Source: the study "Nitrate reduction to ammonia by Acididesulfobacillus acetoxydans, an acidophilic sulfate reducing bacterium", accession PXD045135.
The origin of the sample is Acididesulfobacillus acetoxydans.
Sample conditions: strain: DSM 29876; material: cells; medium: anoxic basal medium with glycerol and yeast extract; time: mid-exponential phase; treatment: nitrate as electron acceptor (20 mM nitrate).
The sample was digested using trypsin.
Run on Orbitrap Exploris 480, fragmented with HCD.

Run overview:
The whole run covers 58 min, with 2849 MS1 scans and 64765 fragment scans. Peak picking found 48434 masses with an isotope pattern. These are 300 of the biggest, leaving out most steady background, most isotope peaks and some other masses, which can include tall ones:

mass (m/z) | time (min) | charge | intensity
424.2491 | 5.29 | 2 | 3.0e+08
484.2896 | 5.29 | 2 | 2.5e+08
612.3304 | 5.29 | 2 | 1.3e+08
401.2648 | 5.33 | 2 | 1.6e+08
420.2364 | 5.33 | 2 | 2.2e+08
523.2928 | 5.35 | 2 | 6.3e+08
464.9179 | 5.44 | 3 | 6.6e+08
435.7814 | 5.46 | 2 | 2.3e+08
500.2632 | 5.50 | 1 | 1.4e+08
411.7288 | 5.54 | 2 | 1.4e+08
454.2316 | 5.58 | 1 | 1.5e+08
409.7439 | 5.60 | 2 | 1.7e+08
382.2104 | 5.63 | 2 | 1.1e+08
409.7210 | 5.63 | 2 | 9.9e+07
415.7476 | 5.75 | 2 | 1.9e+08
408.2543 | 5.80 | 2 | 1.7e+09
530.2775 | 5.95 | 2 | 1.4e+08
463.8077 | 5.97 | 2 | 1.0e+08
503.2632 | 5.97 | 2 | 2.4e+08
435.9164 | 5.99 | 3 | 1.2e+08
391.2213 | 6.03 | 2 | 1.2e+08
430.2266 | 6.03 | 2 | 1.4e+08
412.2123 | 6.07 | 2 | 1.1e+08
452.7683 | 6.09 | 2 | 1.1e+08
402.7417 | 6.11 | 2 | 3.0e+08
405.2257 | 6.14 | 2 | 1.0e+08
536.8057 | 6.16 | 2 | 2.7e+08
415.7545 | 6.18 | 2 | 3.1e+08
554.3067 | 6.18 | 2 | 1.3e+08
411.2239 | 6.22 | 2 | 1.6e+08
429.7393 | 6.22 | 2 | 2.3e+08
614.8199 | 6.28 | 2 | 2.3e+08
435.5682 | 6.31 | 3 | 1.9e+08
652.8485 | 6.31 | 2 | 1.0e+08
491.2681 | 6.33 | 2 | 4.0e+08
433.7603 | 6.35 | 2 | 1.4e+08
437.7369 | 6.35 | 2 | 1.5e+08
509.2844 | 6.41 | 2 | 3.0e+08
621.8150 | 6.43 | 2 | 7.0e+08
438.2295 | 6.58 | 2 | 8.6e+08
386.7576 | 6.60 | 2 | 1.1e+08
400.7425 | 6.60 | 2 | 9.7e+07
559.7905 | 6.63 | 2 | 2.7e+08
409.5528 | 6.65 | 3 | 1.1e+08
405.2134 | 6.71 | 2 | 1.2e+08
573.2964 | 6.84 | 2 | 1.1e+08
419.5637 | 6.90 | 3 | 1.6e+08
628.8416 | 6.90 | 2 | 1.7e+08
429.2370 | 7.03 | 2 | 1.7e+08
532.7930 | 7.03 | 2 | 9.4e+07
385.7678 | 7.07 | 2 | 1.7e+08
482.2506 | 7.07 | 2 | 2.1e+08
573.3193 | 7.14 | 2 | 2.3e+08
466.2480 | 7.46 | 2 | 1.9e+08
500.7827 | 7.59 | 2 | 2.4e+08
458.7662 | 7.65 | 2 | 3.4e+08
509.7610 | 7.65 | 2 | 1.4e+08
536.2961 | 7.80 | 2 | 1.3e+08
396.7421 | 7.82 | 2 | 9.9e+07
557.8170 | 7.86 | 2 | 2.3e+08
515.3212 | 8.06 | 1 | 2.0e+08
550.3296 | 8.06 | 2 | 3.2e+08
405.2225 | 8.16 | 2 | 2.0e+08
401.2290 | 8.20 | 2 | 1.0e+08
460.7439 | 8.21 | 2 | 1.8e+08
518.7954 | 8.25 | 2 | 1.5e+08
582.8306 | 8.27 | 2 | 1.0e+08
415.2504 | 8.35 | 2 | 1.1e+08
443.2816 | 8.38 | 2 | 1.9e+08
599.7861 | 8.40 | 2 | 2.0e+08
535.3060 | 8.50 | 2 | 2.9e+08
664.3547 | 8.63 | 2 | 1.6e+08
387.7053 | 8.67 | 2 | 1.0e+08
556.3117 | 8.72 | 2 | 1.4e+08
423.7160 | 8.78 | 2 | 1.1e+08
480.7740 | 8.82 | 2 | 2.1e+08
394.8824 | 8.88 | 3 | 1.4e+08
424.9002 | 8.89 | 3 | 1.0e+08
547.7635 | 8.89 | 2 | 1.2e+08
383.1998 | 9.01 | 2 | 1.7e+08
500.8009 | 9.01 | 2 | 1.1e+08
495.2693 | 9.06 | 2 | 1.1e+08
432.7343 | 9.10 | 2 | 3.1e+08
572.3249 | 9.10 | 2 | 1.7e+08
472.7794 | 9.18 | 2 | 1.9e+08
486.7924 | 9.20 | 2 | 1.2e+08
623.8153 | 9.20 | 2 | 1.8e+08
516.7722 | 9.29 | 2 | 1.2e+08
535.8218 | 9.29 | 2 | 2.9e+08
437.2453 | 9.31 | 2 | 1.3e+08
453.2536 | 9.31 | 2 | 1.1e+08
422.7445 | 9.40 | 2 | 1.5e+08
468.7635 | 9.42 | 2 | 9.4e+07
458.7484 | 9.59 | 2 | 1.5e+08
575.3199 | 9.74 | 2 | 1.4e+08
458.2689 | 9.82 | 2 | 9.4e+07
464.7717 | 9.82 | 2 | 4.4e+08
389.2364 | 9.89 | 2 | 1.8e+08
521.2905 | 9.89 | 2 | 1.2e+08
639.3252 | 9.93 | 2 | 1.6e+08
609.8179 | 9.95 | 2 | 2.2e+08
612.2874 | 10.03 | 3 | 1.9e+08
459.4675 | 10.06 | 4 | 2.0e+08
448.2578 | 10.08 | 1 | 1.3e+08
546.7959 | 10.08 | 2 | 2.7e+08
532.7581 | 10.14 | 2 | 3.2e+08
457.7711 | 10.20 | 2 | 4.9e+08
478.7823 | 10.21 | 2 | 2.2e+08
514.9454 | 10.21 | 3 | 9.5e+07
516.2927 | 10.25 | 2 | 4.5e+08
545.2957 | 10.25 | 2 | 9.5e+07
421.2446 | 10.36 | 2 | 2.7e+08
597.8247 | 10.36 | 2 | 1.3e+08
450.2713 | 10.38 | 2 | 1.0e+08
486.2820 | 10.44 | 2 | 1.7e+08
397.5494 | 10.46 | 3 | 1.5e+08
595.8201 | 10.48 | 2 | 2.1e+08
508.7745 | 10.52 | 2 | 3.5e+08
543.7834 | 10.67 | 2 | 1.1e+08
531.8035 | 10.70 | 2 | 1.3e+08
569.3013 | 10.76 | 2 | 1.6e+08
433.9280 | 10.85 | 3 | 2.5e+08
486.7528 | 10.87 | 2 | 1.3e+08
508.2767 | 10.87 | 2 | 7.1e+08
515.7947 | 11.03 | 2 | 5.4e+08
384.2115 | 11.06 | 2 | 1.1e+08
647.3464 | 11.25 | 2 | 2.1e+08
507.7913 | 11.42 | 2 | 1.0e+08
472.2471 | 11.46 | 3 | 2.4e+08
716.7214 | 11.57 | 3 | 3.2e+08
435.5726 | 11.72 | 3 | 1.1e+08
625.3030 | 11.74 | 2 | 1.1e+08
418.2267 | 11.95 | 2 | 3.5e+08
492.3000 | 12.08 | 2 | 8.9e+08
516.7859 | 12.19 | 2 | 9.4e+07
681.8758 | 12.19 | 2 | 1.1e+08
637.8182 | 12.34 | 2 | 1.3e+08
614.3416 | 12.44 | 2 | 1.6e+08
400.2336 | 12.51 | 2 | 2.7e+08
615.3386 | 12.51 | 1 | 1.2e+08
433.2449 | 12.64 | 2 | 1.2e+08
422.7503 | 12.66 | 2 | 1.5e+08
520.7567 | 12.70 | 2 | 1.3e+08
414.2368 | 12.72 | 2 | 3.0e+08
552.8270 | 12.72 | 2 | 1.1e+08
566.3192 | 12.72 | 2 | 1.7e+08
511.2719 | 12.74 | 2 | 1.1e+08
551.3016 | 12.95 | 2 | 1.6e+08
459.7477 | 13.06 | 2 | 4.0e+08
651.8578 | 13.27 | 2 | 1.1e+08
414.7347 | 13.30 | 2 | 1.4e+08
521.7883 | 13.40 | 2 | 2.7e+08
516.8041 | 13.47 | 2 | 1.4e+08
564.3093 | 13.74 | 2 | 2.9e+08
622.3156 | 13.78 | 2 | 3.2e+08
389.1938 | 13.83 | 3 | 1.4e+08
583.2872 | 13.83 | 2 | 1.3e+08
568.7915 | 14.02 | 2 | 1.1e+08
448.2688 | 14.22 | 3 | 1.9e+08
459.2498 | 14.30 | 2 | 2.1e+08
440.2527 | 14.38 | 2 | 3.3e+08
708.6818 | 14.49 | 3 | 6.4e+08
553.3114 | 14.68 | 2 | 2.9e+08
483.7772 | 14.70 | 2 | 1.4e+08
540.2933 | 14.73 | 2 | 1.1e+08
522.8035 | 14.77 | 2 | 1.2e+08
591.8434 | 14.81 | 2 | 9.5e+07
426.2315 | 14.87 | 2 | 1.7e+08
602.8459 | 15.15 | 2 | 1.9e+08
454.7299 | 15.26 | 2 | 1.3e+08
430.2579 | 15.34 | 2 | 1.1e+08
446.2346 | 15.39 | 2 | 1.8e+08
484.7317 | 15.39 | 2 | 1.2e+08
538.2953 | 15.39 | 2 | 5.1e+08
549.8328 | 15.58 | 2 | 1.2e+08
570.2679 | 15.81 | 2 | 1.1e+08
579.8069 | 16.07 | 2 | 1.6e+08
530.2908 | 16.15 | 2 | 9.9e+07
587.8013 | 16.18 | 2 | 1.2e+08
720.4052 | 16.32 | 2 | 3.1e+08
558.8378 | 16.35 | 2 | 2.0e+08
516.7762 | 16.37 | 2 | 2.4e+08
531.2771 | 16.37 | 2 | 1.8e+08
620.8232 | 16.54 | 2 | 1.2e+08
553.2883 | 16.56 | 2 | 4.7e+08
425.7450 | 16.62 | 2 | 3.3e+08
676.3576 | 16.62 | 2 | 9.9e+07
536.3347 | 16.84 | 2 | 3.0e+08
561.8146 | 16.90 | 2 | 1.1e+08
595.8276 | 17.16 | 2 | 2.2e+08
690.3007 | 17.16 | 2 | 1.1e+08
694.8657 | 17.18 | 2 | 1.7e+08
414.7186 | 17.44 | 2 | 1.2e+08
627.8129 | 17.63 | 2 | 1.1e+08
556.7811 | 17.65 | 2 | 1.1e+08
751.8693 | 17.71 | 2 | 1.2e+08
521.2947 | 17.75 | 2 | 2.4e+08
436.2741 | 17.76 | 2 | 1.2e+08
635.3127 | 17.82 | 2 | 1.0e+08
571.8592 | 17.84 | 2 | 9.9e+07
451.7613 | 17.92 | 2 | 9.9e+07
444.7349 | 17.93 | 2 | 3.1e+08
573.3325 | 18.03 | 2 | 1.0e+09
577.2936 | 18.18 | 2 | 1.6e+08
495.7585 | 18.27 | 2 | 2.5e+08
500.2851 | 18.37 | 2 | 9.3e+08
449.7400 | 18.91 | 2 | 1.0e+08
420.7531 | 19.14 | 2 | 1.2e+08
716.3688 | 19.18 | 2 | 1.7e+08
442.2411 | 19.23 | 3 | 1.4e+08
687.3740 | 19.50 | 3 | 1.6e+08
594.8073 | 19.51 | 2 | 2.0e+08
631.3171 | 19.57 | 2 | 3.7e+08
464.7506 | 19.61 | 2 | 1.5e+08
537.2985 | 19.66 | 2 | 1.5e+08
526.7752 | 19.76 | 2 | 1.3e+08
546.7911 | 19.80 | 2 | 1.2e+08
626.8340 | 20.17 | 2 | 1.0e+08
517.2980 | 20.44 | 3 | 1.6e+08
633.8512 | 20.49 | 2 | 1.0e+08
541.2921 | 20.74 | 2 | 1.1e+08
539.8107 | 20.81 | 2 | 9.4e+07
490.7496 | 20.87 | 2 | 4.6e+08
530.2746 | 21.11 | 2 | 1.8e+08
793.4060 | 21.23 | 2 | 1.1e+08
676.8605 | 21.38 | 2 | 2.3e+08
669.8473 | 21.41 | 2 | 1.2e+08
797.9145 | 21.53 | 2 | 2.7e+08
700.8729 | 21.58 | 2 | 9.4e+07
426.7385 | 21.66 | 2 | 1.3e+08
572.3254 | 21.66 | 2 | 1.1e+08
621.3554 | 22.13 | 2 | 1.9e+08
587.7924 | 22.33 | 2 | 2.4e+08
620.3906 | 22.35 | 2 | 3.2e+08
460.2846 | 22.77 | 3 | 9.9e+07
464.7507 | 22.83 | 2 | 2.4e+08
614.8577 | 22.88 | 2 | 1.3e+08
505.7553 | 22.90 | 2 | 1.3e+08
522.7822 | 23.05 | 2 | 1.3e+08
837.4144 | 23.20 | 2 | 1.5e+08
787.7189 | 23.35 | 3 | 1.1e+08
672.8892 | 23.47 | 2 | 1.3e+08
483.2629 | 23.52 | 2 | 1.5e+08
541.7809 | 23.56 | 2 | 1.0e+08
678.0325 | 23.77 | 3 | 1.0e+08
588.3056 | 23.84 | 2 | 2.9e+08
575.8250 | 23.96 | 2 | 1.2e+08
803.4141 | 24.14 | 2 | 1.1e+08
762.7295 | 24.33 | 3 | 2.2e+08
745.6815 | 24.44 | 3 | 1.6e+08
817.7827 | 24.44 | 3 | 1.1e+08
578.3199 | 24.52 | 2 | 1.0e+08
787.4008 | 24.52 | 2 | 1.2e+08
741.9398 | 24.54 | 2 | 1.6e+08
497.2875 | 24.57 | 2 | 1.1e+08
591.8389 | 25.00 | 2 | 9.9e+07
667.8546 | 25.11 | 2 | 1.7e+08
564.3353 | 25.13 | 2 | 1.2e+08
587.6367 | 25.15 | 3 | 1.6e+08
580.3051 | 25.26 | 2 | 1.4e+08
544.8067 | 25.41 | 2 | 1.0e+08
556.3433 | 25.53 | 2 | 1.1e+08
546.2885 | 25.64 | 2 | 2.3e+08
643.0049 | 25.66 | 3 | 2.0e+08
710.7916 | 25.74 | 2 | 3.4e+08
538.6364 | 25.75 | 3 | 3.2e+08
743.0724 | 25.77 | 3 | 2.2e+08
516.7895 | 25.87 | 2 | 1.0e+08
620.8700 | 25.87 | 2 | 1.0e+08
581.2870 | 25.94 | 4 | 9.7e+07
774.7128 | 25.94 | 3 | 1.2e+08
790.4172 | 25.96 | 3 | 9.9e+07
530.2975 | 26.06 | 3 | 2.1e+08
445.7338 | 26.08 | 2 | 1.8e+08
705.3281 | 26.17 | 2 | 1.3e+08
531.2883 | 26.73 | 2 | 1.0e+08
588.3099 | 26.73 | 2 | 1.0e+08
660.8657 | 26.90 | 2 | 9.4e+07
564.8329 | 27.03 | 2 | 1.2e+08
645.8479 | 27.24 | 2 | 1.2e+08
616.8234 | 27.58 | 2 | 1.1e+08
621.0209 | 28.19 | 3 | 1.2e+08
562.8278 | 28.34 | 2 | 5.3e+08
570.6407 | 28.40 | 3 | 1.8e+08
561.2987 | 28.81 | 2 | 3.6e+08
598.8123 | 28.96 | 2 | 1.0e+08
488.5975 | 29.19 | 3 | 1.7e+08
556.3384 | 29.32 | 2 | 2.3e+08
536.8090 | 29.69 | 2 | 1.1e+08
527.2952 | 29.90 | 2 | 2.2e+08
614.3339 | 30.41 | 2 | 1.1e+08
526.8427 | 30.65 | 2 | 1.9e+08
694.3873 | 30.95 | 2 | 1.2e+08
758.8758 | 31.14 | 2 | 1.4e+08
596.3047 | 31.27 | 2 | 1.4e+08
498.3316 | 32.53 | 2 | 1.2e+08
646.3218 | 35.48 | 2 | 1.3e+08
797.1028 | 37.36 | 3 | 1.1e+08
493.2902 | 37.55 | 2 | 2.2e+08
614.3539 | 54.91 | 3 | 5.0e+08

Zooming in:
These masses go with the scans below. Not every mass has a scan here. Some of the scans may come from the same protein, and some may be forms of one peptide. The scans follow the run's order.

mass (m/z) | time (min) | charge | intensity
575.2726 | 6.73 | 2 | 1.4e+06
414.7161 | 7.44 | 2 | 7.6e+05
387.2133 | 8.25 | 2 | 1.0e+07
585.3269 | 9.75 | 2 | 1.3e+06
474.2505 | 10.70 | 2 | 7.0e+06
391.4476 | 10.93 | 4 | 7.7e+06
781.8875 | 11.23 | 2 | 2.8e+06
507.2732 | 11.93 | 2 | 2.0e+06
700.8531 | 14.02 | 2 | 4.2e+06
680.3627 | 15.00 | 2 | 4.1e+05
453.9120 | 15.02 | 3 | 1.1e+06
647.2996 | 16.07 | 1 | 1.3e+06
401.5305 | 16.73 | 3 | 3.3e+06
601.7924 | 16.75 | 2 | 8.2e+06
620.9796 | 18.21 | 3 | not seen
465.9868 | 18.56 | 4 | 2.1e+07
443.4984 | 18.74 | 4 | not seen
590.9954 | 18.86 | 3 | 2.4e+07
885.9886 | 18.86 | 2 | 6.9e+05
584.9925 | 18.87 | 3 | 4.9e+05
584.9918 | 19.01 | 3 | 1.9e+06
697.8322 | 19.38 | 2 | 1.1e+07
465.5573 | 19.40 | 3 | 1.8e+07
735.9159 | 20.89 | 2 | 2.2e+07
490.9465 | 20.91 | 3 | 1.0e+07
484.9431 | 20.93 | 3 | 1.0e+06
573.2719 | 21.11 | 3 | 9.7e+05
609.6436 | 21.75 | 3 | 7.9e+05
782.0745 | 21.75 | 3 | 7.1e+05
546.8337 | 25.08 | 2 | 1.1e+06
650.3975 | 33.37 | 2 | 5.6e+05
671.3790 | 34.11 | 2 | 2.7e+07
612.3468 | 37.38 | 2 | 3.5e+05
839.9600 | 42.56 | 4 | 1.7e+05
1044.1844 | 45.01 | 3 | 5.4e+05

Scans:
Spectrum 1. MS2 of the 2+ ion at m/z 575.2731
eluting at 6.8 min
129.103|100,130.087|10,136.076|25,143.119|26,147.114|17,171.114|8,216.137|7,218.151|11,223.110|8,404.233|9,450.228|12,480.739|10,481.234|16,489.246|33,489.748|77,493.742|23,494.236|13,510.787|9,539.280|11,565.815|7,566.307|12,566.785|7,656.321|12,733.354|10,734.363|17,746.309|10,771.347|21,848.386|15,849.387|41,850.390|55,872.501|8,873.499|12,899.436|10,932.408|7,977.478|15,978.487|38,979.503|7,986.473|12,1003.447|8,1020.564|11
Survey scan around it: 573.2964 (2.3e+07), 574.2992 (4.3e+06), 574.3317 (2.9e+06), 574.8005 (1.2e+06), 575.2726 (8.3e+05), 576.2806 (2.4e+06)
Ion assignments:
- y1-H2O, 129.103
- y1-NH3, 130.087
- Imm-Y, 136.076
- y1, 147.114
- y2, 218.151
- a2, 223.110
- y3, 404.233
- y7 2+, 450.228
- y8 2+, 493.742
- b4, 494.236
- y5, 656.321
- b6, 746.309
- y6, 771.347
- y7, 899.436
- b7, 932.408
- y8, 986.473
- b8, 1003.447
Possible sequences:
#1 YSKDHDWAK (99%)
Source protein: Glycine cleavage system H protein (gcvH, A0A8S0VYB5)

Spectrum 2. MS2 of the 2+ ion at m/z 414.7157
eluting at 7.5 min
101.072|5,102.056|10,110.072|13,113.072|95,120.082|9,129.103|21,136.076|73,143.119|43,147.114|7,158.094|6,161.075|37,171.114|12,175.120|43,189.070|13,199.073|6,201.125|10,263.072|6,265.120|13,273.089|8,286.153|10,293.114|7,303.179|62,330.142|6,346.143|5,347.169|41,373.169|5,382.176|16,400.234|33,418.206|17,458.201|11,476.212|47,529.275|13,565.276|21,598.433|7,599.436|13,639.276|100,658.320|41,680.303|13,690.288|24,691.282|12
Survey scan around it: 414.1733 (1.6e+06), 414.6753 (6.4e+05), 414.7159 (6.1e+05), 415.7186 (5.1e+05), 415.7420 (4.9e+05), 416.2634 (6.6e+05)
Ion assignments:
- Imm-Q, 101.072
- Imm-E, 102.056
- a2, 143.119
- y1-NH3, 158.094
- b2, 171.114
- y1, 175.120
- y2-NH3, 286.153
- y2, 303.179
- y3, 400.234
- y4, 529.275
- y5, 658.320
Possible sequences:
#1 GLEEPQR (99%)
Source protein: tetrahydrofolate synthase (DEACI_0067, A0A8S0Y1E5)

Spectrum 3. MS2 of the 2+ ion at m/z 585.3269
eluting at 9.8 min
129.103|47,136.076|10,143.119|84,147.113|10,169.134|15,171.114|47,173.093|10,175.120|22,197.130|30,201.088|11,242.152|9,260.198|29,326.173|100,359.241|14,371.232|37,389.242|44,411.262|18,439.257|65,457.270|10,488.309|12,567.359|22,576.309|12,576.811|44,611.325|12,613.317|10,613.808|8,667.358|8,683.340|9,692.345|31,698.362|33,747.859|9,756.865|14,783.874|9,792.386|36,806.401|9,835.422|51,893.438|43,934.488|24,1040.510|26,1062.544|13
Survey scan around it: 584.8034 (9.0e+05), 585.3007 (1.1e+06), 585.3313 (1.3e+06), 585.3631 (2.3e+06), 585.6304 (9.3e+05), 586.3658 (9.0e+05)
Ion assignments: none made
Possible sequences: none found
Part of the spectrum fits: AVAEGTYQVHSHDIAR [z=3] - b2 171.114, y1 175.120, b3 242.152, y3 359.241, y5 611.325, y6 698.362, y7 835.422, y8 934.488, y9 1062.544

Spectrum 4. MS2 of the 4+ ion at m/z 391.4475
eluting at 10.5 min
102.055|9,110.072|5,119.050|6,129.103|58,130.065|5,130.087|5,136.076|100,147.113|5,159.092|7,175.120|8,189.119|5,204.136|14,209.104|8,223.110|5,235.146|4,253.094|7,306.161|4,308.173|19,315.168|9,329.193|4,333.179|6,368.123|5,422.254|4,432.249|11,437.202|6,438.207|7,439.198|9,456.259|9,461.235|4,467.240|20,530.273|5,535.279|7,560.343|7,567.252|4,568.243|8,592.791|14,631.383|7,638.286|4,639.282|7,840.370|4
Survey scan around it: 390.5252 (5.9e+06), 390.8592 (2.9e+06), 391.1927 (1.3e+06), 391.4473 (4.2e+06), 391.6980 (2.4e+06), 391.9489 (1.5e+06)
Ion assignments:
- Imm-E, 102.055
- Imm-H, 110.072
- y1-H2O, 129.103
- y1-NH3, 130.087
- Imm-Y, 136.076
- y1, 147.113
- Imm-W, 159.092
- y2, 204.136
- a2, 223.110
- DH internal, 253.094
- y3-H2O, 315.168
- y3, 333.179
- DHD internal, 368.123
- y4, 432.249
- y12 3+, 467.240
- y9 2+, 535.279
- y5, 560.343
- y10 2+, 592.791
- y6, 631.383
Possible sequences:
#1 YSKDHDWAKVEGK (99%)
Source protein: Glycine cleavage system H protein (gcvH, A0A8S0VYB5)

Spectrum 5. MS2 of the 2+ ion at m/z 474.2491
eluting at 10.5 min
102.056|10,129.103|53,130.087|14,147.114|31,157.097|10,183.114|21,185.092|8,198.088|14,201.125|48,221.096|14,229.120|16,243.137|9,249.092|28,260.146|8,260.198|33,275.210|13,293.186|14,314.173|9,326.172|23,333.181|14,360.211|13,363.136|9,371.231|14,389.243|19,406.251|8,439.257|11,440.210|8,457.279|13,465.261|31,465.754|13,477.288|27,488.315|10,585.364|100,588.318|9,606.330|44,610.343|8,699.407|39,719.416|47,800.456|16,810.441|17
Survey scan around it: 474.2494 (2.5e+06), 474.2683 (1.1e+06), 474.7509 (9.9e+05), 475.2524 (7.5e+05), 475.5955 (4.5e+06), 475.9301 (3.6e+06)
Ion assignments:
- Imm-E, 102.056
- y1-H2O, 129.103
- y1-NH3, 130.087
- y1, 147.114
- b2-CH4SO, 185.092
- VE-CO internal, 201.125
- a2, 221.096
- VE internal, 229.120
- EL internal, 243.137
- b2, 249.092
- y2, 260.198
- y5 2+, 293.186
- PVE internal, 326.172
- b3, 363.136
- y3-H2O, 371.231
- y3, 389.243
- PVEL internal, 439.257
- y4, 488.315
- y5, 585.364
- y6, 699.407
- y7, 800.456
Possible sequences:
#1 M(ox)TNPVELK (99%)
Source protein: Glycine cleavage system H protein (gcvH, A0A8S0VYB5)

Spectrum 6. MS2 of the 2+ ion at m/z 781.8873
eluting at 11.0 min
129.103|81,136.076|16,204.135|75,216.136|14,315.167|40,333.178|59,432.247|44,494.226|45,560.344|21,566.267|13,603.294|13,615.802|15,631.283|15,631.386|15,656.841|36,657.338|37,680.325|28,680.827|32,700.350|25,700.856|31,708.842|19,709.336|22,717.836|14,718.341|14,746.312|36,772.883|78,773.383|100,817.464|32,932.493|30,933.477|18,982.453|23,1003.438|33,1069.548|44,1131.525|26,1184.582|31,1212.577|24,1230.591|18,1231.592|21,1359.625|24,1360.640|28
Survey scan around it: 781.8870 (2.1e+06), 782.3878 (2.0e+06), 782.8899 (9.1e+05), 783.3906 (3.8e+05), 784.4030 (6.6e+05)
The same neutral mass as scan 4, in a different charge state. Shared peaks include that scan's y2, y3, y4, y5 and y6.
Ion assignments:
- y1-H2O, 129.103
- Imm-Y, 136.076
- y2, 204.135
- SK internal, 216.136
- y3-H2O, 315.167
- y3, 333.178
- y4, 432.247
- b4, 494.226
- y5, 560.344
- b9 2+, 566.267
- a5, 603.294
- b10 2+, 615.802
- b5, 631.283
- y6, 631.386
- y11 2+, 656.841
- y11 2+ isotope, 657.338
- b11 2+, 680.325
- b11 2+ isotope, 680.827
- y12 2+, 700.350
- y12 2+ isotope, 700.856
- b12 2+, 708.842
- b6, 746.312
- precursor-H2O 2+, 772.883
- precursor-NH3 2+, 773.383
- y7, 817.464
- y8, 932.493
- b8, 1003.438
- y9, 1069.548
- b9, 1131.525
- y10, 1184.582
- b10-H2O, 1212.577
- b10, 1230.591
- b10 isotope, 1231.592
- b11, 1359.625
Possible sequences:
#1 YSKDHDWAKVEGK (99%)
Source protein: Glycine cleavage system H protein (gcvH, A0A8S0VYB5)

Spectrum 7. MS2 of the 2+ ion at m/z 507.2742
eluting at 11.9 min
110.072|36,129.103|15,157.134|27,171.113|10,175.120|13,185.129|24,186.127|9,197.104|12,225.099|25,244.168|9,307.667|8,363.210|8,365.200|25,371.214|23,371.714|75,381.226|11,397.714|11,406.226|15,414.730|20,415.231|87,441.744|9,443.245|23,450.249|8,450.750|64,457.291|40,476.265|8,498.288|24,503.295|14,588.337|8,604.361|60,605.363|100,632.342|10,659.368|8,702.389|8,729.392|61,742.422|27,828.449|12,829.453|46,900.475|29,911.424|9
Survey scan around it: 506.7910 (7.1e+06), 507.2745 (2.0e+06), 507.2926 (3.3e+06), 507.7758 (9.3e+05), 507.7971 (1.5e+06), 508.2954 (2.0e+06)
Ion assignments:
- b2, 171.113
- y1, 175.120
- y5-H2O 2+, 307.667
- y6 2+, 365.200
- y4, 503.295
- y5, 632.342
- y6, 729.392
Possible sequences:
#1 LGNPEQSLR (90%)
Source protein: tetrahydrofolate synthase (DEACI_0067, A0A8S0Y1E5)

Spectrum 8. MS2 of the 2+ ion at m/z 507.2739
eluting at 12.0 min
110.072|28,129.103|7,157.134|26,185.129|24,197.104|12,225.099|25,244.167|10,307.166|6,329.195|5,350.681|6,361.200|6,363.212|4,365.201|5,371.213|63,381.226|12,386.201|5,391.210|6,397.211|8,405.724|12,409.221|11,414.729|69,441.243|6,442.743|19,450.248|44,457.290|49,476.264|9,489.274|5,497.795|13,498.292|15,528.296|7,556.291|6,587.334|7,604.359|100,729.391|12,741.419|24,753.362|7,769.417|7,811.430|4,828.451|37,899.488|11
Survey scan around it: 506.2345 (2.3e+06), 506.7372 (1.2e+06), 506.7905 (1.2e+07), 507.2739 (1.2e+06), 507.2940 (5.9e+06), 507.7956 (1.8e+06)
Ion assignments:
- y6 2+, 365.201
- y6, 729.391
Possible sequences:
#1 LGNPEQSLR (60%)
#2 none of these (40%)
Source protein: tetrahydrofolate synthase (DEACI_0067, A0A8S0Y1E5), if the peptide is right

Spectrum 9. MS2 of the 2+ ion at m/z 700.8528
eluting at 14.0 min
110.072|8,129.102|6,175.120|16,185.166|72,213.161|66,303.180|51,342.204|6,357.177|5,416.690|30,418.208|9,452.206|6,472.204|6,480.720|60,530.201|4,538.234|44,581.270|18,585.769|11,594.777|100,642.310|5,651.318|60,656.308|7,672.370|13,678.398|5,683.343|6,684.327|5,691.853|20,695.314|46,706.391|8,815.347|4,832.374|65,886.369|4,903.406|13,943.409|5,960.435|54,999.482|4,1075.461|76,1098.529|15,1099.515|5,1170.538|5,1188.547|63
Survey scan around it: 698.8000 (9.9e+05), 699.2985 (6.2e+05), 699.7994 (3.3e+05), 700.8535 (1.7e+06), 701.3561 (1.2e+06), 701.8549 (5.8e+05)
Ion assignments:
- Imm-H, 110.072
- y1, 175.120
- a2, 185.166
- b2, 213.161
- y3, 303.180
- LLD internal, 342.204
- LDGA internal, 357.177
- y7 2+, 416.690
- y4, 418.208
- y8 2+, 452.206
- y9-NH3 2+, 472.204
- y9 2+, 480.720
- HNYD internal, 530.201
- y10 2+, 538.234
- y5, 581.270
- y11-H2O 2+, 585.769
- y11 2+, 594.777
- y12-H2O 2+, 642.310
- y12 2+, 651.318
- a7, 678.398
- precursor-H2O 2+, 691.853
- y6, 695.314
- b7, 706.391
- y7-NH3, 815.347
- y7, 832.374
- y8, 903.406
- y9-NH3, 943.409
- y9, 960.435
- y10, 1075.461
- b10, 1098.529
- y11-H2O, 1170.538
- y11, 1188.547
Possible sequences:
#1 VLLDGAHNYDGAR (99%)
Source protein: tetrahydrofolate synthase (DEACI_0067, A0A8S0Y1E5)

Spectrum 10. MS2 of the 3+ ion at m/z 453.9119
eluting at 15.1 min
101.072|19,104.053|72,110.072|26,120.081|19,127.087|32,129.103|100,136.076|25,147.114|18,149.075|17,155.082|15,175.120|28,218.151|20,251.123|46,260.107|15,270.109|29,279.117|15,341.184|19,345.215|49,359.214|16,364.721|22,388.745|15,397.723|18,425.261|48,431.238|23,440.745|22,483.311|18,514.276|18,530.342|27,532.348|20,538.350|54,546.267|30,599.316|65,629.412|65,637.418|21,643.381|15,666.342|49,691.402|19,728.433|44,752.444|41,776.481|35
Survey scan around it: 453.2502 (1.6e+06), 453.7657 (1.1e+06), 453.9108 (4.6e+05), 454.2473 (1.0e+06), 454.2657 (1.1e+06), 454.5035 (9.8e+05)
Ion assignments:
- Imm-Q, 101.072
- Imm-M, 104.053
- y1-H2O, 129.103
- y1, 147.114
- y2, 218.151
- b2, 260.107
- y7 2+, 364.721
- b10 2+, 514.276
- y7, 728.433
Possible sequences:
#1 MQVAMAPGKLDAK (90%)
Source protein: Alkylhydroperoxidase AhpD core domain protein (DEACI_1456, A0A8S0Y323)

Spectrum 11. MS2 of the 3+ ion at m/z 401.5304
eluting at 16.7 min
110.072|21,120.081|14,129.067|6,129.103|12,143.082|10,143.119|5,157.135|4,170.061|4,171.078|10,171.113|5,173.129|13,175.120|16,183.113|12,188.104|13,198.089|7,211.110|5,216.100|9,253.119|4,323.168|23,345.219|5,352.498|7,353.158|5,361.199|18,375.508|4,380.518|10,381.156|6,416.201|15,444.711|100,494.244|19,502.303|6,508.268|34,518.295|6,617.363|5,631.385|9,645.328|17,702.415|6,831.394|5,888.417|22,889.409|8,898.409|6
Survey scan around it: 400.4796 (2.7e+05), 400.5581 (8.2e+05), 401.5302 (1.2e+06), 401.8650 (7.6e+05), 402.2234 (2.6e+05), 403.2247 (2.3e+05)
Ion assignments:
- Imm-H, 110.072
- Imm-F, 120.081
- y1, 175.120
- a2, 188.104
- b2-H2O, 198.089
- b2, 216.100
- y4 2+, 323.168
- y2, 361.199
- GGEH internal, 381.156
- y6 2+, 416.201
- y7 2+, 444.711
- y8 2+, 494.244
- y3, 508.268
- y4, 645.328
- y6, 831.394
- y7, 888.417
Possible sequences:
#1 NTVGGEHFWR (99%)
Source protein: Bacterial extracellular solute-binding protein, family 5, conserved site (DEACI_0594, A0A8S0W1U8)

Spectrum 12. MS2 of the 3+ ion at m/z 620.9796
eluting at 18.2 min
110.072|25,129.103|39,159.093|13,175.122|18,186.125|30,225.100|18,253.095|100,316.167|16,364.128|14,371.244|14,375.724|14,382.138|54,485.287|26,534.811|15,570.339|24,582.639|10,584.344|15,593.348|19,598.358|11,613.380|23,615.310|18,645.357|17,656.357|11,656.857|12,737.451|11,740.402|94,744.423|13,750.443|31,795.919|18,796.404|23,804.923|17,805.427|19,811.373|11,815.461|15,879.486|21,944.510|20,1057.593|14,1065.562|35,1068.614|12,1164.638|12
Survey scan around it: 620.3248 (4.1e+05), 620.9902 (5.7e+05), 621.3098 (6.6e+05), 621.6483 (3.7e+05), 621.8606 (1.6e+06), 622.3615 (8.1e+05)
Ion assignments:
- Imm-H, 110.072
- Imm-W, 159.093
- y1, 175.122
- y3 2+, 186.125
- a2, 225.100
- b2, 253.095
- PAF internal, 316.167
- b3-H2O, 364.128
- y3, 371.244
- y6 2+, 375.724
- b3, 382.138
- y4, 485.287
- y14 3+, 582.639
- y5, 613.380
- precursor-NH3 3+, 615.310
- y10 2+, 656.357
- y10 2+ isotope, 656.857
- y12 2+, 740.402
- y6, 750.443
- y13-H2O 2+, 795.919
- y13-NH3 2+, 796.404
- y13 2+, 804.923
- y13 2+ isotope, 805.427
- y7, 879.486
- y8, 1065.562
- y9, 1164.638
Possible sequences:
#1 DHEPAFVWEHKNPVR (99%)
Source protein: Sulphite reductase, subunit A (DEACI_4025, A0A8S0WIA2)
Probably co-isolated: GKIEAVGGKVEVG [z=2] - b6 598.358, y7 645.357, y10 944.510, y11 1057.593, b11 1068.614

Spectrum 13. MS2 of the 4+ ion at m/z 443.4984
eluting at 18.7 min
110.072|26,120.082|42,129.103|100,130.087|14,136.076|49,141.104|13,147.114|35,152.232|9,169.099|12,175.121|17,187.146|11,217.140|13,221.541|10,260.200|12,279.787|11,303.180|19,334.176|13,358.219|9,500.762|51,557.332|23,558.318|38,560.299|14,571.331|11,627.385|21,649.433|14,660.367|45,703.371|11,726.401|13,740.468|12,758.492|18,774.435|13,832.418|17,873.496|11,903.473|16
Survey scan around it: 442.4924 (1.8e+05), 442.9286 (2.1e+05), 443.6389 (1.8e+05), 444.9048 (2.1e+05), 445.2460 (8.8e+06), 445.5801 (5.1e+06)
Ion assignments:
- y1-H2O, 129.103
- y1-NH3, 130.087
- y1, 147.114
- y9 3+, 334.176
- y9 2+, 500.762
- b5, 557.332
- y6, 703.371
- y7, 832.418
Possible sequences:
#1 KSDLILTPAEVERDGK (90%)
Source protein: Sulphite reductase, subunit A (DEACI_4025, A0A8S0WIA2)

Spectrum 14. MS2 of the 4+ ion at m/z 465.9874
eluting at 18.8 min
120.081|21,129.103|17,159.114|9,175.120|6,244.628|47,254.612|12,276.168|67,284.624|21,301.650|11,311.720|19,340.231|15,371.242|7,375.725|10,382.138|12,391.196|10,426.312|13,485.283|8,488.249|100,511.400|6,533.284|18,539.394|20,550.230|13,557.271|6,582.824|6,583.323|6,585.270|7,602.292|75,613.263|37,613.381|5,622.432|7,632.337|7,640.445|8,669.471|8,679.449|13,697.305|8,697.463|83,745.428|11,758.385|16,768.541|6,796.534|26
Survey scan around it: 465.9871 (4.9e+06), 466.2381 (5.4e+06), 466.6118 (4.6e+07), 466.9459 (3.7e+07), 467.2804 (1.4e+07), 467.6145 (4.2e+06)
The same neutral mass as scan 12, in a different charge state. The peaks in common include that scan's b3, y1, y3, y4, y5 and y6 2+.
Ion assignments:
- Imm-F, 120.081
- y1, 175.120
- y3, 371.242
- y6 2+, 375.725
- b3, 382.138
- y4, 485.283
- y8 2+, 533.284
- b5, 550.230
- y9 2+, 582.824
- y9 2+ isotope, 583.323
- y5, 613.381
- b6, 697.305
Possible sequences:
#1 DHEPAFVWEHKNPVR (90%)
Source protein: Sulphite reductase, subunit A (DEACI_4025, A0A8S0WIA2)
Probably co-isolated: KILALTGVNPDTR [z=3] - y2 276.168, y3 391.196, b4 426.312, y4 488.249, b5 539.394, y5 602.292, b6 640.445, b7 697.463, y7 758.385, b8 796.534

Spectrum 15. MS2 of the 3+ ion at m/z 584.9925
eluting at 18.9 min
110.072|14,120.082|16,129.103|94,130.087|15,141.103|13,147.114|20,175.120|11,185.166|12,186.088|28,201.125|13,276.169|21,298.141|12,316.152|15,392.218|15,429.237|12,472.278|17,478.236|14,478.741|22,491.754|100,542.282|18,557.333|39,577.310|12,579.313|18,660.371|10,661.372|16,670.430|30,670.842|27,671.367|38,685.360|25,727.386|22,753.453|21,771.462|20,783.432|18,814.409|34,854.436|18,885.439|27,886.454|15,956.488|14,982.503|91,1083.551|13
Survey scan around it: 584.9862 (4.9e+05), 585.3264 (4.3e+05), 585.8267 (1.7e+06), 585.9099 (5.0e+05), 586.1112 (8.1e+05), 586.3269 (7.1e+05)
Ion assignments:
- y1-H2O, 129.103
- y1-NH3, 130.087
- y1, 147.114
- PAE internal, 298.141
- SDL internal, 316.152
- SDLI internal, 429.237
- y9 2+, 491.754
- y10 2+, 542.282
- b5, 557.333
- precursor-NH3 3+, 579.313
- y6, 685.360
- b7-H2O, 753.453
- b7, 771.462
- y7, 814.409
- y8, 885.439
- y9, 982.503
- y10, 1083.551
Possible sequences:
#1 KSDLILTPAEVERD(-h2o)GK (20%)
#2 KSDLILTPAEVE(-h2o)RDGK (20%)
#3 none of these (60%)
Source protein: Sulphite reductase, subunit A (DEACI_4025, A0A8S0WIA2), if the peptide is right

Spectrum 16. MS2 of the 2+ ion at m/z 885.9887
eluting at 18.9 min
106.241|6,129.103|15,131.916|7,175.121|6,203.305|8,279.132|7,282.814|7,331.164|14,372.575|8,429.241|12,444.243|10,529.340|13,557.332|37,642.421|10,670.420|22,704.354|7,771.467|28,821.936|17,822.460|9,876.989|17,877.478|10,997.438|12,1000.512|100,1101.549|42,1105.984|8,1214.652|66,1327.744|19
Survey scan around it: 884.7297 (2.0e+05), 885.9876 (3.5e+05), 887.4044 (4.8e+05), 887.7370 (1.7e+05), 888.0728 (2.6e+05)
Ion assignments:
- y1-H2O, 129.103
- b3, 331.164
- b4, 444.243
- a5, 529.340
- b5, 557.332
- a6, 642.421
- b6, 670.420
- b7, 771.467
- y15 2+, 821.936
- precursor-H2O 2+, 876.989
- precursor-NH3 2+, 877.478
- y9, 1000.512
- y10, 1101.549
- y11, 1214.652
- y12, 1327.744
Possible sequences:
#1 KSDLILTPAEVERDGK (90%)
Source protein: Sulphite reductase, subunit A (DEACI_4025, A0A8S0WIA2)

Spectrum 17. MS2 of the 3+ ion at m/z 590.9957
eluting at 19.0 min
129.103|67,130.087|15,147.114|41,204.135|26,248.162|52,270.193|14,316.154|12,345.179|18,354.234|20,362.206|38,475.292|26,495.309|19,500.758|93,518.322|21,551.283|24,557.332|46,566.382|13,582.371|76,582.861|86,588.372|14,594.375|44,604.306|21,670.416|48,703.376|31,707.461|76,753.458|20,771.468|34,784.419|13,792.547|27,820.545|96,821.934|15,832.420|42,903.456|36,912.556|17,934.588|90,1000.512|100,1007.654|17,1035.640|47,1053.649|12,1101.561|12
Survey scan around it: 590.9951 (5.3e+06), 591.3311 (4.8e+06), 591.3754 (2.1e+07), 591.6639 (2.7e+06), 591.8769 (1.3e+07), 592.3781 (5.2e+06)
Same neutral mass as scan 13, in a different charge state and at about the same time. The peaks in common include scan 13's b5, y1, y6, y7 and y9 2+.
Ion assignments:
- y1-H2O, 129.103
- y1-NH3, 130.087
- y1, 147.114
- y2, 204.135
- SDL internal, 316.154
- y9 2+, 500.758
- y10 2+, 551.283
- b5, 557.332
- y5, 604.306
- b6, 670.416
- y6, 703.376
- b7-H2O, 753.458
- b7, 771.468
- b14 2+, 784.419
- y15 2+, 821.934
- y7, 832.420
- y8, 903.456
- y9, 1000.512
- y10, 1101.561
Possible sequences:
#1 KSDLILTPAEVERDGK (99%)
Source protein: Sulphite reductase, subunit A (DEACI_4025, A0A8S0WIA2)
Probably co-isolated: RLPQVLLNTK [z=2] - y2 248.162, b2 270.193, y3 362.206, y4 475.292, b4 495.309, y5 588.372, b5 594.375, b6 707.461, b7 820.545, y8 912.556, b8 934.588, b9 1035.640

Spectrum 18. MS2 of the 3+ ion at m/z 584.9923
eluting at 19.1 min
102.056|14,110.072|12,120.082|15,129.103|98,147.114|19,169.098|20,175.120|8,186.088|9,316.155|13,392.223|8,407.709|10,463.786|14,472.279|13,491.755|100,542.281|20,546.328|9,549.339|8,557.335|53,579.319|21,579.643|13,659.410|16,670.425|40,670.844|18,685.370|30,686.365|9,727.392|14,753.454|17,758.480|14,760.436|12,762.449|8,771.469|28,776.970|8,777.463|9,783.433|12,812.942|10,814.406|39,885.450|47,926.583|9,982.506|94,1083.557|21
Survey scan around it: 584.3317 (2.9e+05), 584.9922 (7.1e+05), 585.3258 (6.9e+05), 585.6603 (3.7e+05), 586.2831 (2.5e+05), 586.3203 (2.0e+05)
Ion assignments:
- Imm-E, 102.056
- y1-H2O, 129.103
- y1, 147.114
- PA internal, 169.098
- SDL internal, 316.155
- y7 2+, 407.709
- y9 2+, 491.755
- y10 2+, 542.281
- b5, 557.335
- precursor-NH3 3+, 579.319
- b6, 670.425
- y6, 685.370
- b7-H2O, 753.454
- b7, 771.469
- y15 2+, 812.942
- y7, 814.406
- y8, 885.450
- y9, 982.506
- y10, 1083.557
Possible sequences:
#1 KSDLILTPAEVERD(-h2o)GK (45%)
#2 KSDLILTPAEVE(-h2o)RDGK (40%)
#3 none of these (15%)
Source protein: Sulphite reductase, subunit A (DEACI_4025, A0A8S0WIA2)

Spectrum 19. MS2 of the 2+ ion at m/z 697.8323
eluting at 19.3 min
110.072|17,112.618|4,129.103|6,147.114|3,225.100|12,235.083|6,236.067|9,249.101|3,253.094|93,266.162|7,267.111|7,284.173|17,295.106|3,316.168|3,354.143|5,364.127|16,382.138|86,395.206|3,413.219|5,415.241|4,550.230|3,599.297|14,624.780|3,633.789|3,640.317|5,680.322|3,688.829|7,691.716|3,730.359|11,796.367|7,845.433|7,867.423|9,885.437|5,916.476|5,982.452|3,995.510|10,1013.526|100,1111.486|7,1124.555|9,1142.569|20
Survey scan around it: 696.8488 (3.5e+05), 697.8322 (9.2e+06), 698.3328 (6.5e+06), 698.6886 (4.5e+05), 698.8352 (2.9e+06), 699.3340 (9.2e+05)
Against scan 12, this peptide measures about 466.27 Da lighter. Recurring here: that scan's b2 and b3. Shifted by that mass: that scan's y5 to 147.114 (y1 here), y6 to 284.173 (y2 here), y7 to 413.219 (y3 here), y8 to 599.297 (y4 here).
Ion assignments:
- Imm-H, 110.072
- y1-H2O, 129.103
- y1, 147.114
- a2, 225.100
- b2-H2O, 235.083
- HE-H2O internal, 249.101
- b2, 253.094
- y2-H2O, 266.162
- HE internal, 267.111
- y2, 284.173
- PAF internal, 316.168
- a3, 354.143
- b3-H2O, 364.127
- b3, 382.138
- y3-H2O, 395.206
- y3, 413.219
- b5, 550.230
- y4, 599.297
- b10 2+, 624.780
- y10 2+, 640.317
- precursor-H2O 2+, 688.829
- PAFVWE internal, 730.359
- b7, 796.367
- y6, 845.433
- y7, 916.476
- b8, 982.452
- y8-H2O, 995.510
- y8, 1013.526
- b9, 1111.486
- y9-H2O, 1124.555
- y9, 1142.569
Possible sequences:
#1 DHEPAFVWEHK (99%)
Source protein: Sulphite reductase, subunit A (DEACI_4025, A0A8S0WIA2)

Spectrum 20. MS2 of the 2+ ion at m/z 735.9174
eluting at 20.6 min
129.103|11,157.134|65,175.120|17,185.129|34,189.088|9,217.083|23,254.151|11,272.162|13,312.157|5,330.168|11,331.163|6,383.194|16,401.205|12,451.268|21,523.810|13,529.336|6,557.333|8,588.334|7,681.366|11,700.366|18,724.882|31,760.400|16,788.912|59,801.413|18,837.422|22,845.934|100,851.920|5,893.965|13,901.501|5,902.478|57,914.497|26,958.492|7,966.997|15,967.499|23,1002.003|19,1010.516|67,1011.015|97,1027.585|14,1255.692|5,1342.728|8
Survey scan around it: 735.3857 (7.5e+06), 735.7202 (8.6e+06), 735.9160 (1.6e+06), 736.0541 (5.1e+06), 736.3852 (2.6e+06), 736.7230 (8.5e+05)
Compared with scan 16, this peptide measures about 300.14 Da lighter. Shared peaks include scan 16's b3 and b5. Shifted by that mass: that scan's y9 to 700.366 (y6 here), y10 to 801.413 (y7 here), y11 to 914.497 (y8 here), y12 to 1027.585 (y9 here).
Ion assignments:
- y1, 175.120
- b3, 331.163
- a5, 529.336
- b5, 557.333
- y6, 700.366
- y7, 801.413
- y8, 914.497
- y9, 1027.585
- y11, 1255.692
- y12, 1342.728
Possible sequences:
#1 KSDLILTPAEVER (90%)
Source protein: Sulphite reductase, subunit A (DEACI_4025, A0A8S0WIA2)

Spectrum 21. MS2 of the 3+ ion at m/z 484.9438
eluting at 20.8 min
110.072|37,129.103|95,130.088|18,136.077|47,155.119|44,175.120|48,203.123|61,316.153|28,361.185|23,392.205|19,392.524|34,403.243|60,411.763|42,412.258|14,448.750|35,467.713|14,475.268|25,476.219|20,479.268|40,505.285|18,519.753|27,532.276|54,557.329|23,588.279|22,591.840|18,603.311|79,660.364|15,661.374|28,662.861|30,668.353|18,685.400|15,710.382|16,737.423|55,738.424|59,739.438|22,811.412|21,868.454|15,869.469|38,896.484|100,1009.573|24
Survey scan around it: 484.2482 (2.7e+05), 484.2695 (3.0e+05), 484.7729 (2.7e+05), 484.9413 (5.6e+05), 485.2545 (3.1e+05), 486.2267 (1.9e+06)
Compared with scan 20, the neutral mass is about 18.01 Da lighter. Recurring here: scan 20's b5 and y1. Moved by the same mass: that scan's y8 to 896.484, y9 to 1009.573.
Ion assignments:
- y1, 175.120
- SDL internal, 316.153
- y7 2+, 392.205
- y8 2+, 448.750
- precursor-NH3 3+, 479.268
- y9 2+, 505.285
- y4, 532.276
- b5, 557.329
- y5, 603.311
- y12 2+, 662.861
- y8, 896.484
- y9, 1009.573
Possible sequences:
#1 KSDLILT(-h2o)PAEVER (85%)
#2 none of these (15%)
Source protein: Sulphite reductase, subunit A (DEACI_4025, A0A8S0WIA2)

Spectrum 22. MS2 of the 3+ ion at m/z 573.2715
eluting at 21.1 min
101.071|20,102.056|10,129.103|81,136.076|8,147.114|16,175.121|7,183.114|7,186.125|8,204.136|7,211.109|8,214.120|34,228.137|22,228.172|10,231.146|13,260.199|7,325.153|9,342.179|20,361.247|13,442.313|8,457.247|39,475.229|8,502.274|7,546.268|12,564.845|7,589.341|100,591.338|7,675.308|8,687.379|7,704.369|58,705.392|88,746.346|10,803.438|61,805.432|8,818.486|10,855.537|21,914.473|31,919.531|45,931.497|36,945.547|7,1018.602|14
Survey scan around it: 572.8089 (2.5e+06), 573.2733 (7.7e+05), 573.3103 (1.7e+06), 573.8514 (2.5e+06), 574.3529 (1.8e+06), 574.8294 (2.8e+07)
Ion assignments:
- Imm-E, 102.056
- y1, 175.121
- y4, 475.229
- y5, 546.268
- y6, 675.308
- y7, 746.346
Possible sequences:
#1 LAELEDATEAEADANR (90%)
Source protein: Sulphite reductase, subunit A (DEACI_4025, A0A8S0WIA2)
Probably co-isolated: GGVQVDPMTLK [z=2] - y1 147.114, b3 214.120, y2 260.199, b4 342.179, y3 361.247, y5 589.341, y6 704.369, y7 803.438, y8 931.497

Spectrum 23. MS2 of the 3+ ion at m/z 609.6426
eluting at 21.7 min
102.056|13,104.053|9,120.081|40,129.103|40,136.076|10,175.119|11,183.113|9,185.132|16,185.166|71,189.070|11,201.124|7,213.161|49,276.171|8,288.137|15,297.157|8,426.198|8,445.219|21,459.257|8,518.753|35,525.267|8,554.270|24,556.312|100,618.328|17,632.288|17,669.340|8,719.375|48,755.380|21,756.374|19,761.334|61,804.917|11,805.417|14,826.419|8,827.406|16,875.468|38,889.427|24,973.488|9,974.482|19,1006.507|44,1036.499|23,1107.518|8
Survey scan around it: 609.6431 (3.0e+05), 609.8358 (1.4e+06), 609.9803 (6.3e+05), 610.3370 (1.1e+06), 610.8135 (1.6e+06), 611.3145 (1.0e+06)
Ion assignments:
- Imm-E, 102.056
- Imm-F, 120.081
- y1, 175.119
- b2-H2O, 183.113
- b2, 201.124
- y6-NH3, 669.340
- y7, 755.380
- y8, 826.419
- y9, 973.488
Possible sequences:
#1 LSEPAQEVFAS(-h2o)NTPAQR (25%)
#2 LSEPAQEVFASNT(-h2o)PAQR (15%)
#3 none of these (60%)
Source protein: Sulphite reductase, subunit A (DEACI_4025, A0A8S0WIA2), if the peptide is right

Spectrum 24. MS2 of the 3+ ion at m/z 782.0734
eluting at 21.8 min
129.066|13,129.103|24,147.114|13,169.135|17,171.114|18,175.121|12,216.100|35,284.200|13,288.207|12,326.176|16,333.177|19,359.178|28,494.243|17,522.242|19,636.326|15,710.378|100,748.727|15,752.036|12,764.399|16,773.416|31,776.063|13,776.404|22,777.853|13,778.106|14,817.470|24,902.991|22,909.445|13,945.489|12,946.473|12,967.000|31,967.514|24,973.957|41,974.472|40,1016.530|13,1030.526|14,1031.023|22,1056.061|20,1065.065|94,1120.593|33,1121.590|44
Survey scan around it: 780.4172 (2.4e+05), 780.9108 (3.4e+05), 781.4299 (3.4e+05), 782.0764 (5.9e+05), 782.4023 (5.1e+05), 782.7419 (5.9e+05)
Ion assignments:
- y1-H2O, 129.103
- y1, 147.114
- b2, 216.100
- PVE internal, 326.176
- y3, 333.177
- b6-H2O, 636.326
- y18 3+, 710.378
- precursor-H2O 3+, 776.063
- precursor-NH3 3+, 776.404
- y7, 817.470
- b8, 945.489
- y16 2+, 967.000
- y17 2+, 1016.530
- y18-H2O 2+, 1056.061
- y18 2+, 1065.065
Possible sequences:
#1 TNPVELKYSKDHDWAKVEGK (90%)
Source protein: Glycine cleavage system H protein (gcvH, A0A8S0VYB5)

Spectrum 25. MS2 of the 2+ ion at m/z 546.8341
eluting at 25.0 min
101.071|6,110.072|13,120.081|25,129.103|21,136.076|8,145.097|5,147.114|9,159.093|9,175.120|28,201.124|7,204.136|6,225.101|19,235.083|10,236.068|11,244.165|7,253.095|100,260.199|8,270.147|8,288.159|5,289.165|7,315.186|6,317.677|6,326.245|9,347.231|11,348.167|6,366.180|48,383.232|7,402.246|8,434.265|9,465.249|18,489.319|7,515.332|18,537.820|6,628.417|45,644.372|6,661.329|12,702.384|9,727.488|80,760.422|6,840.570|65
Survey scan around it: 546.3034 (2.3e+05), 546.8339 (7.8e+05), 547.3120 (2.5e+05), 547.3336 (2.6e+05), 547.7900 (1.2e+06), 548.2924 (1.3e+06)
Ion assignments:
- Imm-H, 110.072
- y1, 175.120
- a2, 225.101
- b2-H2O, 235.083
- b2, 253.095
- y2, 289.165
- LVL internal, 326.245
- b3-H2O, 348.167
- b3, 366.180
- y3, 402.246
- b4, 465.249
- y8 2+, 489.319
- y4, 515.332
- y5, 628.417
- y6, 727.488
- y7, 840.570
Possible sequences:
#1 DHLVLLLNR (99%)
Source protein: Bacterial extracellular solute-binding protein, family 5, conserved site (DEACI_0594, A0A8S0W1U8)

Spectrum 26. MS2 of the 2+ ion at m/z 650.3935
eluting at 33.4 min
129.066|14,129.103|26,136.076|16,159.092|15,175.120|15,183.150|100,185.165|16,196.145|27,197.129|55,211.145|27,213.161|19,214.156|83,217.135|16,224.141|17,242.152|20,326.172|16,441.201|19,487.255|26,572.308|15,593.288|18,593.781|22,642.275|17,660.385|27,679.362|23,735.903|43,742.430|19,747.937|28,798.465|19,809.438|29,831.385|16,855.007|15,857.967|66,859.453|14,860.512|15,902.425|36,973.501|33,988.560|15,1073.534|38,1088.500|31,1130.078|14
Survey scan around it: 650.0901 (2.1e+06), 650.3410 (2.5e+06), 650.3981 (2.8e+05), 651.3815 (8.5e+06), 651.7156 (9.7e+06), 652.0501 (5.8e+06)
Ion assignments:
- y1, 175.120
- a2, 185.165
- b2, 213.161
- y5, 660.385
- y8, 988.560
Possible sequences:
#1 VLVQSLPLFQR (80%)
#2 none of these (20%)
Source protein: tetrahydrofolate synthase (DEACI_0067, A0A8S0Y1E5), if the peptide is right

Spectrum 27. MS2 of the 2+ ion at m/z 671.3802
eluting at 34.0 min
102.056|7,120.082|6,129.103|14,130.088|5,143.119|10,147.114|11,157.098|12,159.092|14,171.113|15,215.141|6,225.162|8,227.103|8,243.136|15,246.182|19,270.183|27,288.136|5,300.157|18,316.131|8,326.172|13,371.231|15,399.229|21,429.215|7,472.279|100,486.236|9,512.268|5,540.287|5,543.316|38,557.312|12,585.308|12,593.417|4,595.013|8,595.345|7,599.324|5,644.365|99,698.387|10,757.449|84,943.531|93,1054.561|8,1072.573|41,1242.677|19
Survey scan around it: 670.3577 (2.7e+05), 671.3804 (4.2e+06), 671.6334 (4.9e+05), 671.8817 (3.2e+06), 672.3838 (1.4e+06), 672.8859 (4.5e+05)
Ion assignments:
- Imm-E, 102.056
- a2, 129.103
- y1-NH3, 130.088
- GL-CO internal, 143.119
- y1, 147.114
- b2, 157.098
- Imm-W, 159.092
- GL internal, 171.113
- LT internal, 215.141
- PE internal, 227.103
- LE internal, 243.136
- y2, 246.182
- b3, 270.183
- EW-CO internal, 288.136
- GLE internal, 300.157
- EW internal, 316.131
- PEV internal, 326.172
- a4, 371.231
- b4, 399.229
- LEW internal, 429.215
- y4, 472.279
- GLEW internal, 486.236
- y5, 543.316
- a5, 557.312
- b5, 585.308
- y6, 644.365
- b6, 698.387
- y7, 757.449
- y8, 943.531
- y9-H2O, 1054.561
- y9, 1072.573
- y11, 1242.677
Possible sequences:
#1 VGLEWLTAPEVK (99%)
Source protein: Bacterial extracellular solute-binding protein, family 5, conserved site (DEACI_0594, A0A8S0W1U8)

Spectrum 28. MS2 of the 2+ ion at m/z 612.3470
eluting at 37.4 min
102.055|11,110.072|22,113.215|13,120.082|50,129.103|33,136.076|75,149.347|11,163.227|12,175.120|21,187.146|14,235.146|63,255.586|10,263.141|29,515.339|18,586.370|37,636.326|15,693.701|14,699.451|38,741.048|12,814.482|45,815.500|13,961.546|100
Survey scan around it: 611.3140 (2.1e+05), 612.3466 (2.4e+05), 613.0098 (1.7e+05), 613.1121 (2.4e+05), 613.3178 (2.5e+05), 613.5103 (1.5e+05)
Ion assignments:
- Imm-F, 120.082
- Imm-Y, 136.076
- y1, 175.120
- a2, 235.146
- b2, 263.141
- y4, 515.339
- y5, 586.370
- y6, 699.451
- y7, 814.482
- y8, 961.546
Possible sequences:
#1 VYFDIALLNR (99%)
Source protein: Bacterial extracellular solute-binding protein, family 5, conserved site (DEACI_0594, A0A8S0W1U8)

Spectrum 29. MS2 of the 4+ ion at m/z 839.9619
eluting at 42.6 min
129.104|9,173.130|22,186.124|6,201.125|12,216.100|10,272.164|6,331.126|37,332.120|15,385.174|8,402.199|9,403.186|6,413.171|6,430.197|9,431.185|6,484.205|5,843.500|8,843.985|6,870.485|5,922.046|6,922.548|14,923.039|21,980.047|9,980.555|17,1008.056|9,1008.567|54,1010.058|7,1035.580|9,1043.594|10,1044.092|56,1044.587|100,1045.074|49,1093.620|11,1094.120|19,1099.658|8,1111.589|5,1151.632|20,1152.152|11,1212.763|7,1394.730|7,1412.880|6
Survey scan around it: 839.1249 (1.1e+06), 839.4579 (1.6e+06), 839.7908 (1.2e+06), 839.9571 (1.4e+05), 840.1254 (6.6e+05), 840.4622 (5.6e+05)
Ion assignments:
- y1-H2O, 129.104
- a2, 173.130
- y2-H2O, 186.124
- b2, 201.125
- b3, 272.164
Possible sequences:
#1 TVAIGKPGMAPLGDYTVESLQNLGLWEKIAGK (60%)
#2 none of these (40%)
Source protein: Bacterial extracellular solute-binding protein, family 5, conserved site (DEACI_0594, A0A8S0W1U8), if the peptide is right

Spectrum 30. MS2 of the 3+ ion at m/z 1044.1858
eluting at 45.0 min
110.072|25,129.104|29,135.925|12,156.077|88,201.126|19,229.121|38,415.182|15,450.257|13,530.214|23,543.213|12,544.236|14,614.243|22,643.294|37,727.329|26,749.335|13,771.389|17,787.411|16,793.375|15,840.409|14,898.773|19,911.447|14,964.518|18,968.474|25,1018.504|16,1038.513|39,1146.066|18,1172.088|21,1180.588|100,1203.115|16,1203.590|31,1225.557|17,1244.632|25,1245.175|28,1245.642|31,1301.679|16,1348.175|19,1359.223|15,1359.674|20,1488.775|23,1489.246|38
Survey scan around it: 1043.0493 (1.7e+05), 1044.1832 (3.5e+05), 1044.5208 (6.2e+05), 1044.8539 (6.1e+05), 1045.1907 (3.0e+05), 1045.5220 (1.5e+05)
Ion assignments:
- Imm-H, 110.072
- y1, 156.077
- a2, 201.126
- b2, 229.121
- b4, 415.182
- b5, 530.214
- y4, 543.213
- y5, 614.243
- b6, 643.294
- y6, 727.329
- b7, 771.389
- y7, 840.409
- y8, 911.447
- precursor-NH3 3+, 1038.513
- b20 2+, 1146.066
- y20 2+, 1180.588
- y10, 1225.557
- y21 2+, 1244.632
Possible sequences:
#1 VEADDLKPLDNLLNVQQYEALLAEEEH plus a sodium ion in place of a proton (+21.982 Da), site not determined (40%)
#2 none of these (60%)
Source protein: Glycine cleavage system H protein (gcvH, A0A8S0VYB5), if the peptide is right

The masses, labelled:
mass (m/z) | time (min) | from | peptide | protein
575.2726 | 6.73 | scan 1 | YSKDHDWAK | gcvH
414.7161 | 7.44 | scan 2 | GLEEPQR | tetrahydrofolate synthase (A0A8S0Y1E5)
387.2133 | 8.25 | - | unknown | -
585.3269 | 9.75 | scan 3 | unknown | -
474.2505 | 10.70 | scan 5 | M(ox)TNPVELK | gcvH
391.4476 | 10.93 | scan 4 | YSKDHDWAKVEGK | gcvH
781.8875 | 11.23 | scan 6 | YSKDHDWAKVEGK | gcvH
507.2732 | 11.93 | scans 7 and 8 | LGNPEQSLR | tetrahydrofolate synthase (A0A8S0Y1E5)
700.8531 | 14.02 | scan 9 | VLLDGAHNYDGAR | tetrahydrofolate synthase (A0A8S0Y1E5)
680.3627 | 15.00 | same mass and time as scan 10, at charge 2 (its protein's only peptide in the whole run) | MQVAMAPGKLDAK | Alkylhydroperoxidase AhpD core domain protein (A0A8S0Y323) (rests on one peptide)
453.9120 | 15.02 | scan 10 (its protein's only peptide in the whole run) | MQVAMAPGKLDAK | Alkylhydroperoxidase AhpD core domain protein (A0A8S0Y323) (rests on one peptide)
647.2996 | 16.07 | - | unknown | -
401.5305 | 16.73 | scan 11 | NTVGGEHFWR | Bacterial extracellular solute-binding protein, family 5, conserved site (A0A8S0W1U8)
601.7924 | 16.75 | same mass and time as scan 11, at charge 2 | NTVGGEHFWR | Bacterial extracellular solute-binding protein, family 5, conserved site (A0A8S0W1U8)
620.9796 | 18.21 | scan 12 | DHEPAFVWEHKNPVR | Sulphite reductase, subunit A (A0A8S0WIA2)
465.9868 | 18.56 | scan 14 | DHEPAFVWEHKNPVR | Sulphite reductase, subunit A (A0A8S0WIA2)
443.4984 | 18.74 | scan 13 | KSDLILTPAEVERDGK | Sulphite reductase, subunit A (A0A8S0WIA2)
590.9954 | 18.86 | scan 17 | KSDLILTPAEVERDGK | Sulphite reductase, subunit A (A0A8S0WIA2)
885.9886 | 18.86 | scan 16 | KSDLILTPAEVERDGK | Sulphite reductase, subunit A (A0A8S0WIA2)
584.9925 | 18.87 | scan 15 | KSDLILTPAEVERD(-h2o)GK (only a guess) | Sulphite reductase, subunit A (A0A8S0WIA2), if the peptide is right
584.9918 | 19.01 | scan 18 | KSDLILTPAEVERD(-h2o)GK (site uncertain) | Sulphite reductase, subunit A (A0A8S0WIA2)
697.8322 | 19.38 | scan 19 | DHEPAFVWEHK | Sulphite reductase, subunit A (A0A8S0WIA2)
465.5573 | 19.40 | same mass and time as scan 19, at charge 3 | DHEPAFVWEHK | Sulphite reductase, subunit A (A0A8S0WIA2)
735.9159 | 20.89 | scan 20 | KSDLILTPAEVER | Sulphite reductase, subunit A (A0A8S0WIA2)
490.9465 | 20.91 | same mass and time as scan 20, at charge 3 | KSDLILTPAEVER | Sulphite reductase, subunit A (A0A8S0WIA2)
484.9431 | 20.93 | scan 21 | KSDLILT(-h2o)PAEVER | Sulphite reductase, subunit A (A0A8S0WIA2)
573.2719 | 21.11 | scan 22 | LAELEDATEAEADANR | Sulphite reductase, subunit A (A0A8S0WIA2)
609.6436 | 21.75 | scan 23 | LSEPAQEVFAS(-h2o)NTPAQR (only a guess) | Sulphite reductase, subunit A (A0A8S0WIA2), if the peptide is right
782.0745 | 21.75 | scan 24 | TNPVELKYSKDHDWAKVEGK | gcvH
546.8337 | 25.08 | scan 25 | DHLVLLLNR | Bacterial extracellular solute-binding protein, family 5, conserved site (A0A8S0W1U8)
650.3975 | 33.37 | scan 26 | VLVQSLPLFQR (uncertain) | tetrahydrofolate synthase (A0A8S0Y1E5), if the peptide is right
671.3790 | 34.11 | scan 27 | VGLEWLTAPEVK | Bacterial extracellular solute-binding protein, family 5, conserved site (A0A8S0W1U8)
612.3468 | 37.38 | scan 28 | VYFDIALLNR | Bacterial extracellular solute-binding protein, family 5, conserved site (A0A8S0W1U8)
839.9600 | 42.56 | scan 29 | TVAIGKPGMAPLGDYTVESLQNLGLWEKIAGK (uncertain) | Bacterial extracellular solute-binding protein, family 5, conserved site (A0A8S0W1U8), if the peptide is right
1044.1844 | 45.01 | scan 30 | VEADDLKPLDNLLNVQQYEALLAEEEH and a sodium ion in place of a proton (+21.982 Da), position not fixed by the fragments (only a guess) | gcvH, if the peptide is right

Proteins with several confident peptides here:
- Scans 1, 4, 5, 6 and 24: 4 peptides of Glycine cleavage system H protein (gcvH, A0A8S0VYB5). These scans cover residues 1-21 of its 129 residues. Scan 30 may belong here too.
- Scans 2, 7 and 9: 3 peptides of tetrahydrofolate synthase (DEACI_0067, A0A8S0Y1E5). These scans cover residues 26-32, 151-159 and 428-440 of its 574 residues. Scans 8 and 26 may belong here too.
- Scans 11, 25, 27 and 28: 4 peptides of Bacterial extracellular solute-binding protein, family 5, conserved site (DEACI_0594, A0A8S0W1U8). These scans cover residues 93-101, 109-120, 201-210 and 213-222 of its 248 residues. Scan 29 may belong here too.
- Scans 12, 13, 14, 16, 17, 18, 19, 20, 21 and 22: 5 peptides of Sulphite reductase, subunit A (DEACI_4025, A0A8S0WIA2). These scans cover residues 186-200, 325-340 and 428-443 of its 443 residues. Scans 15 and 23 may belong here too.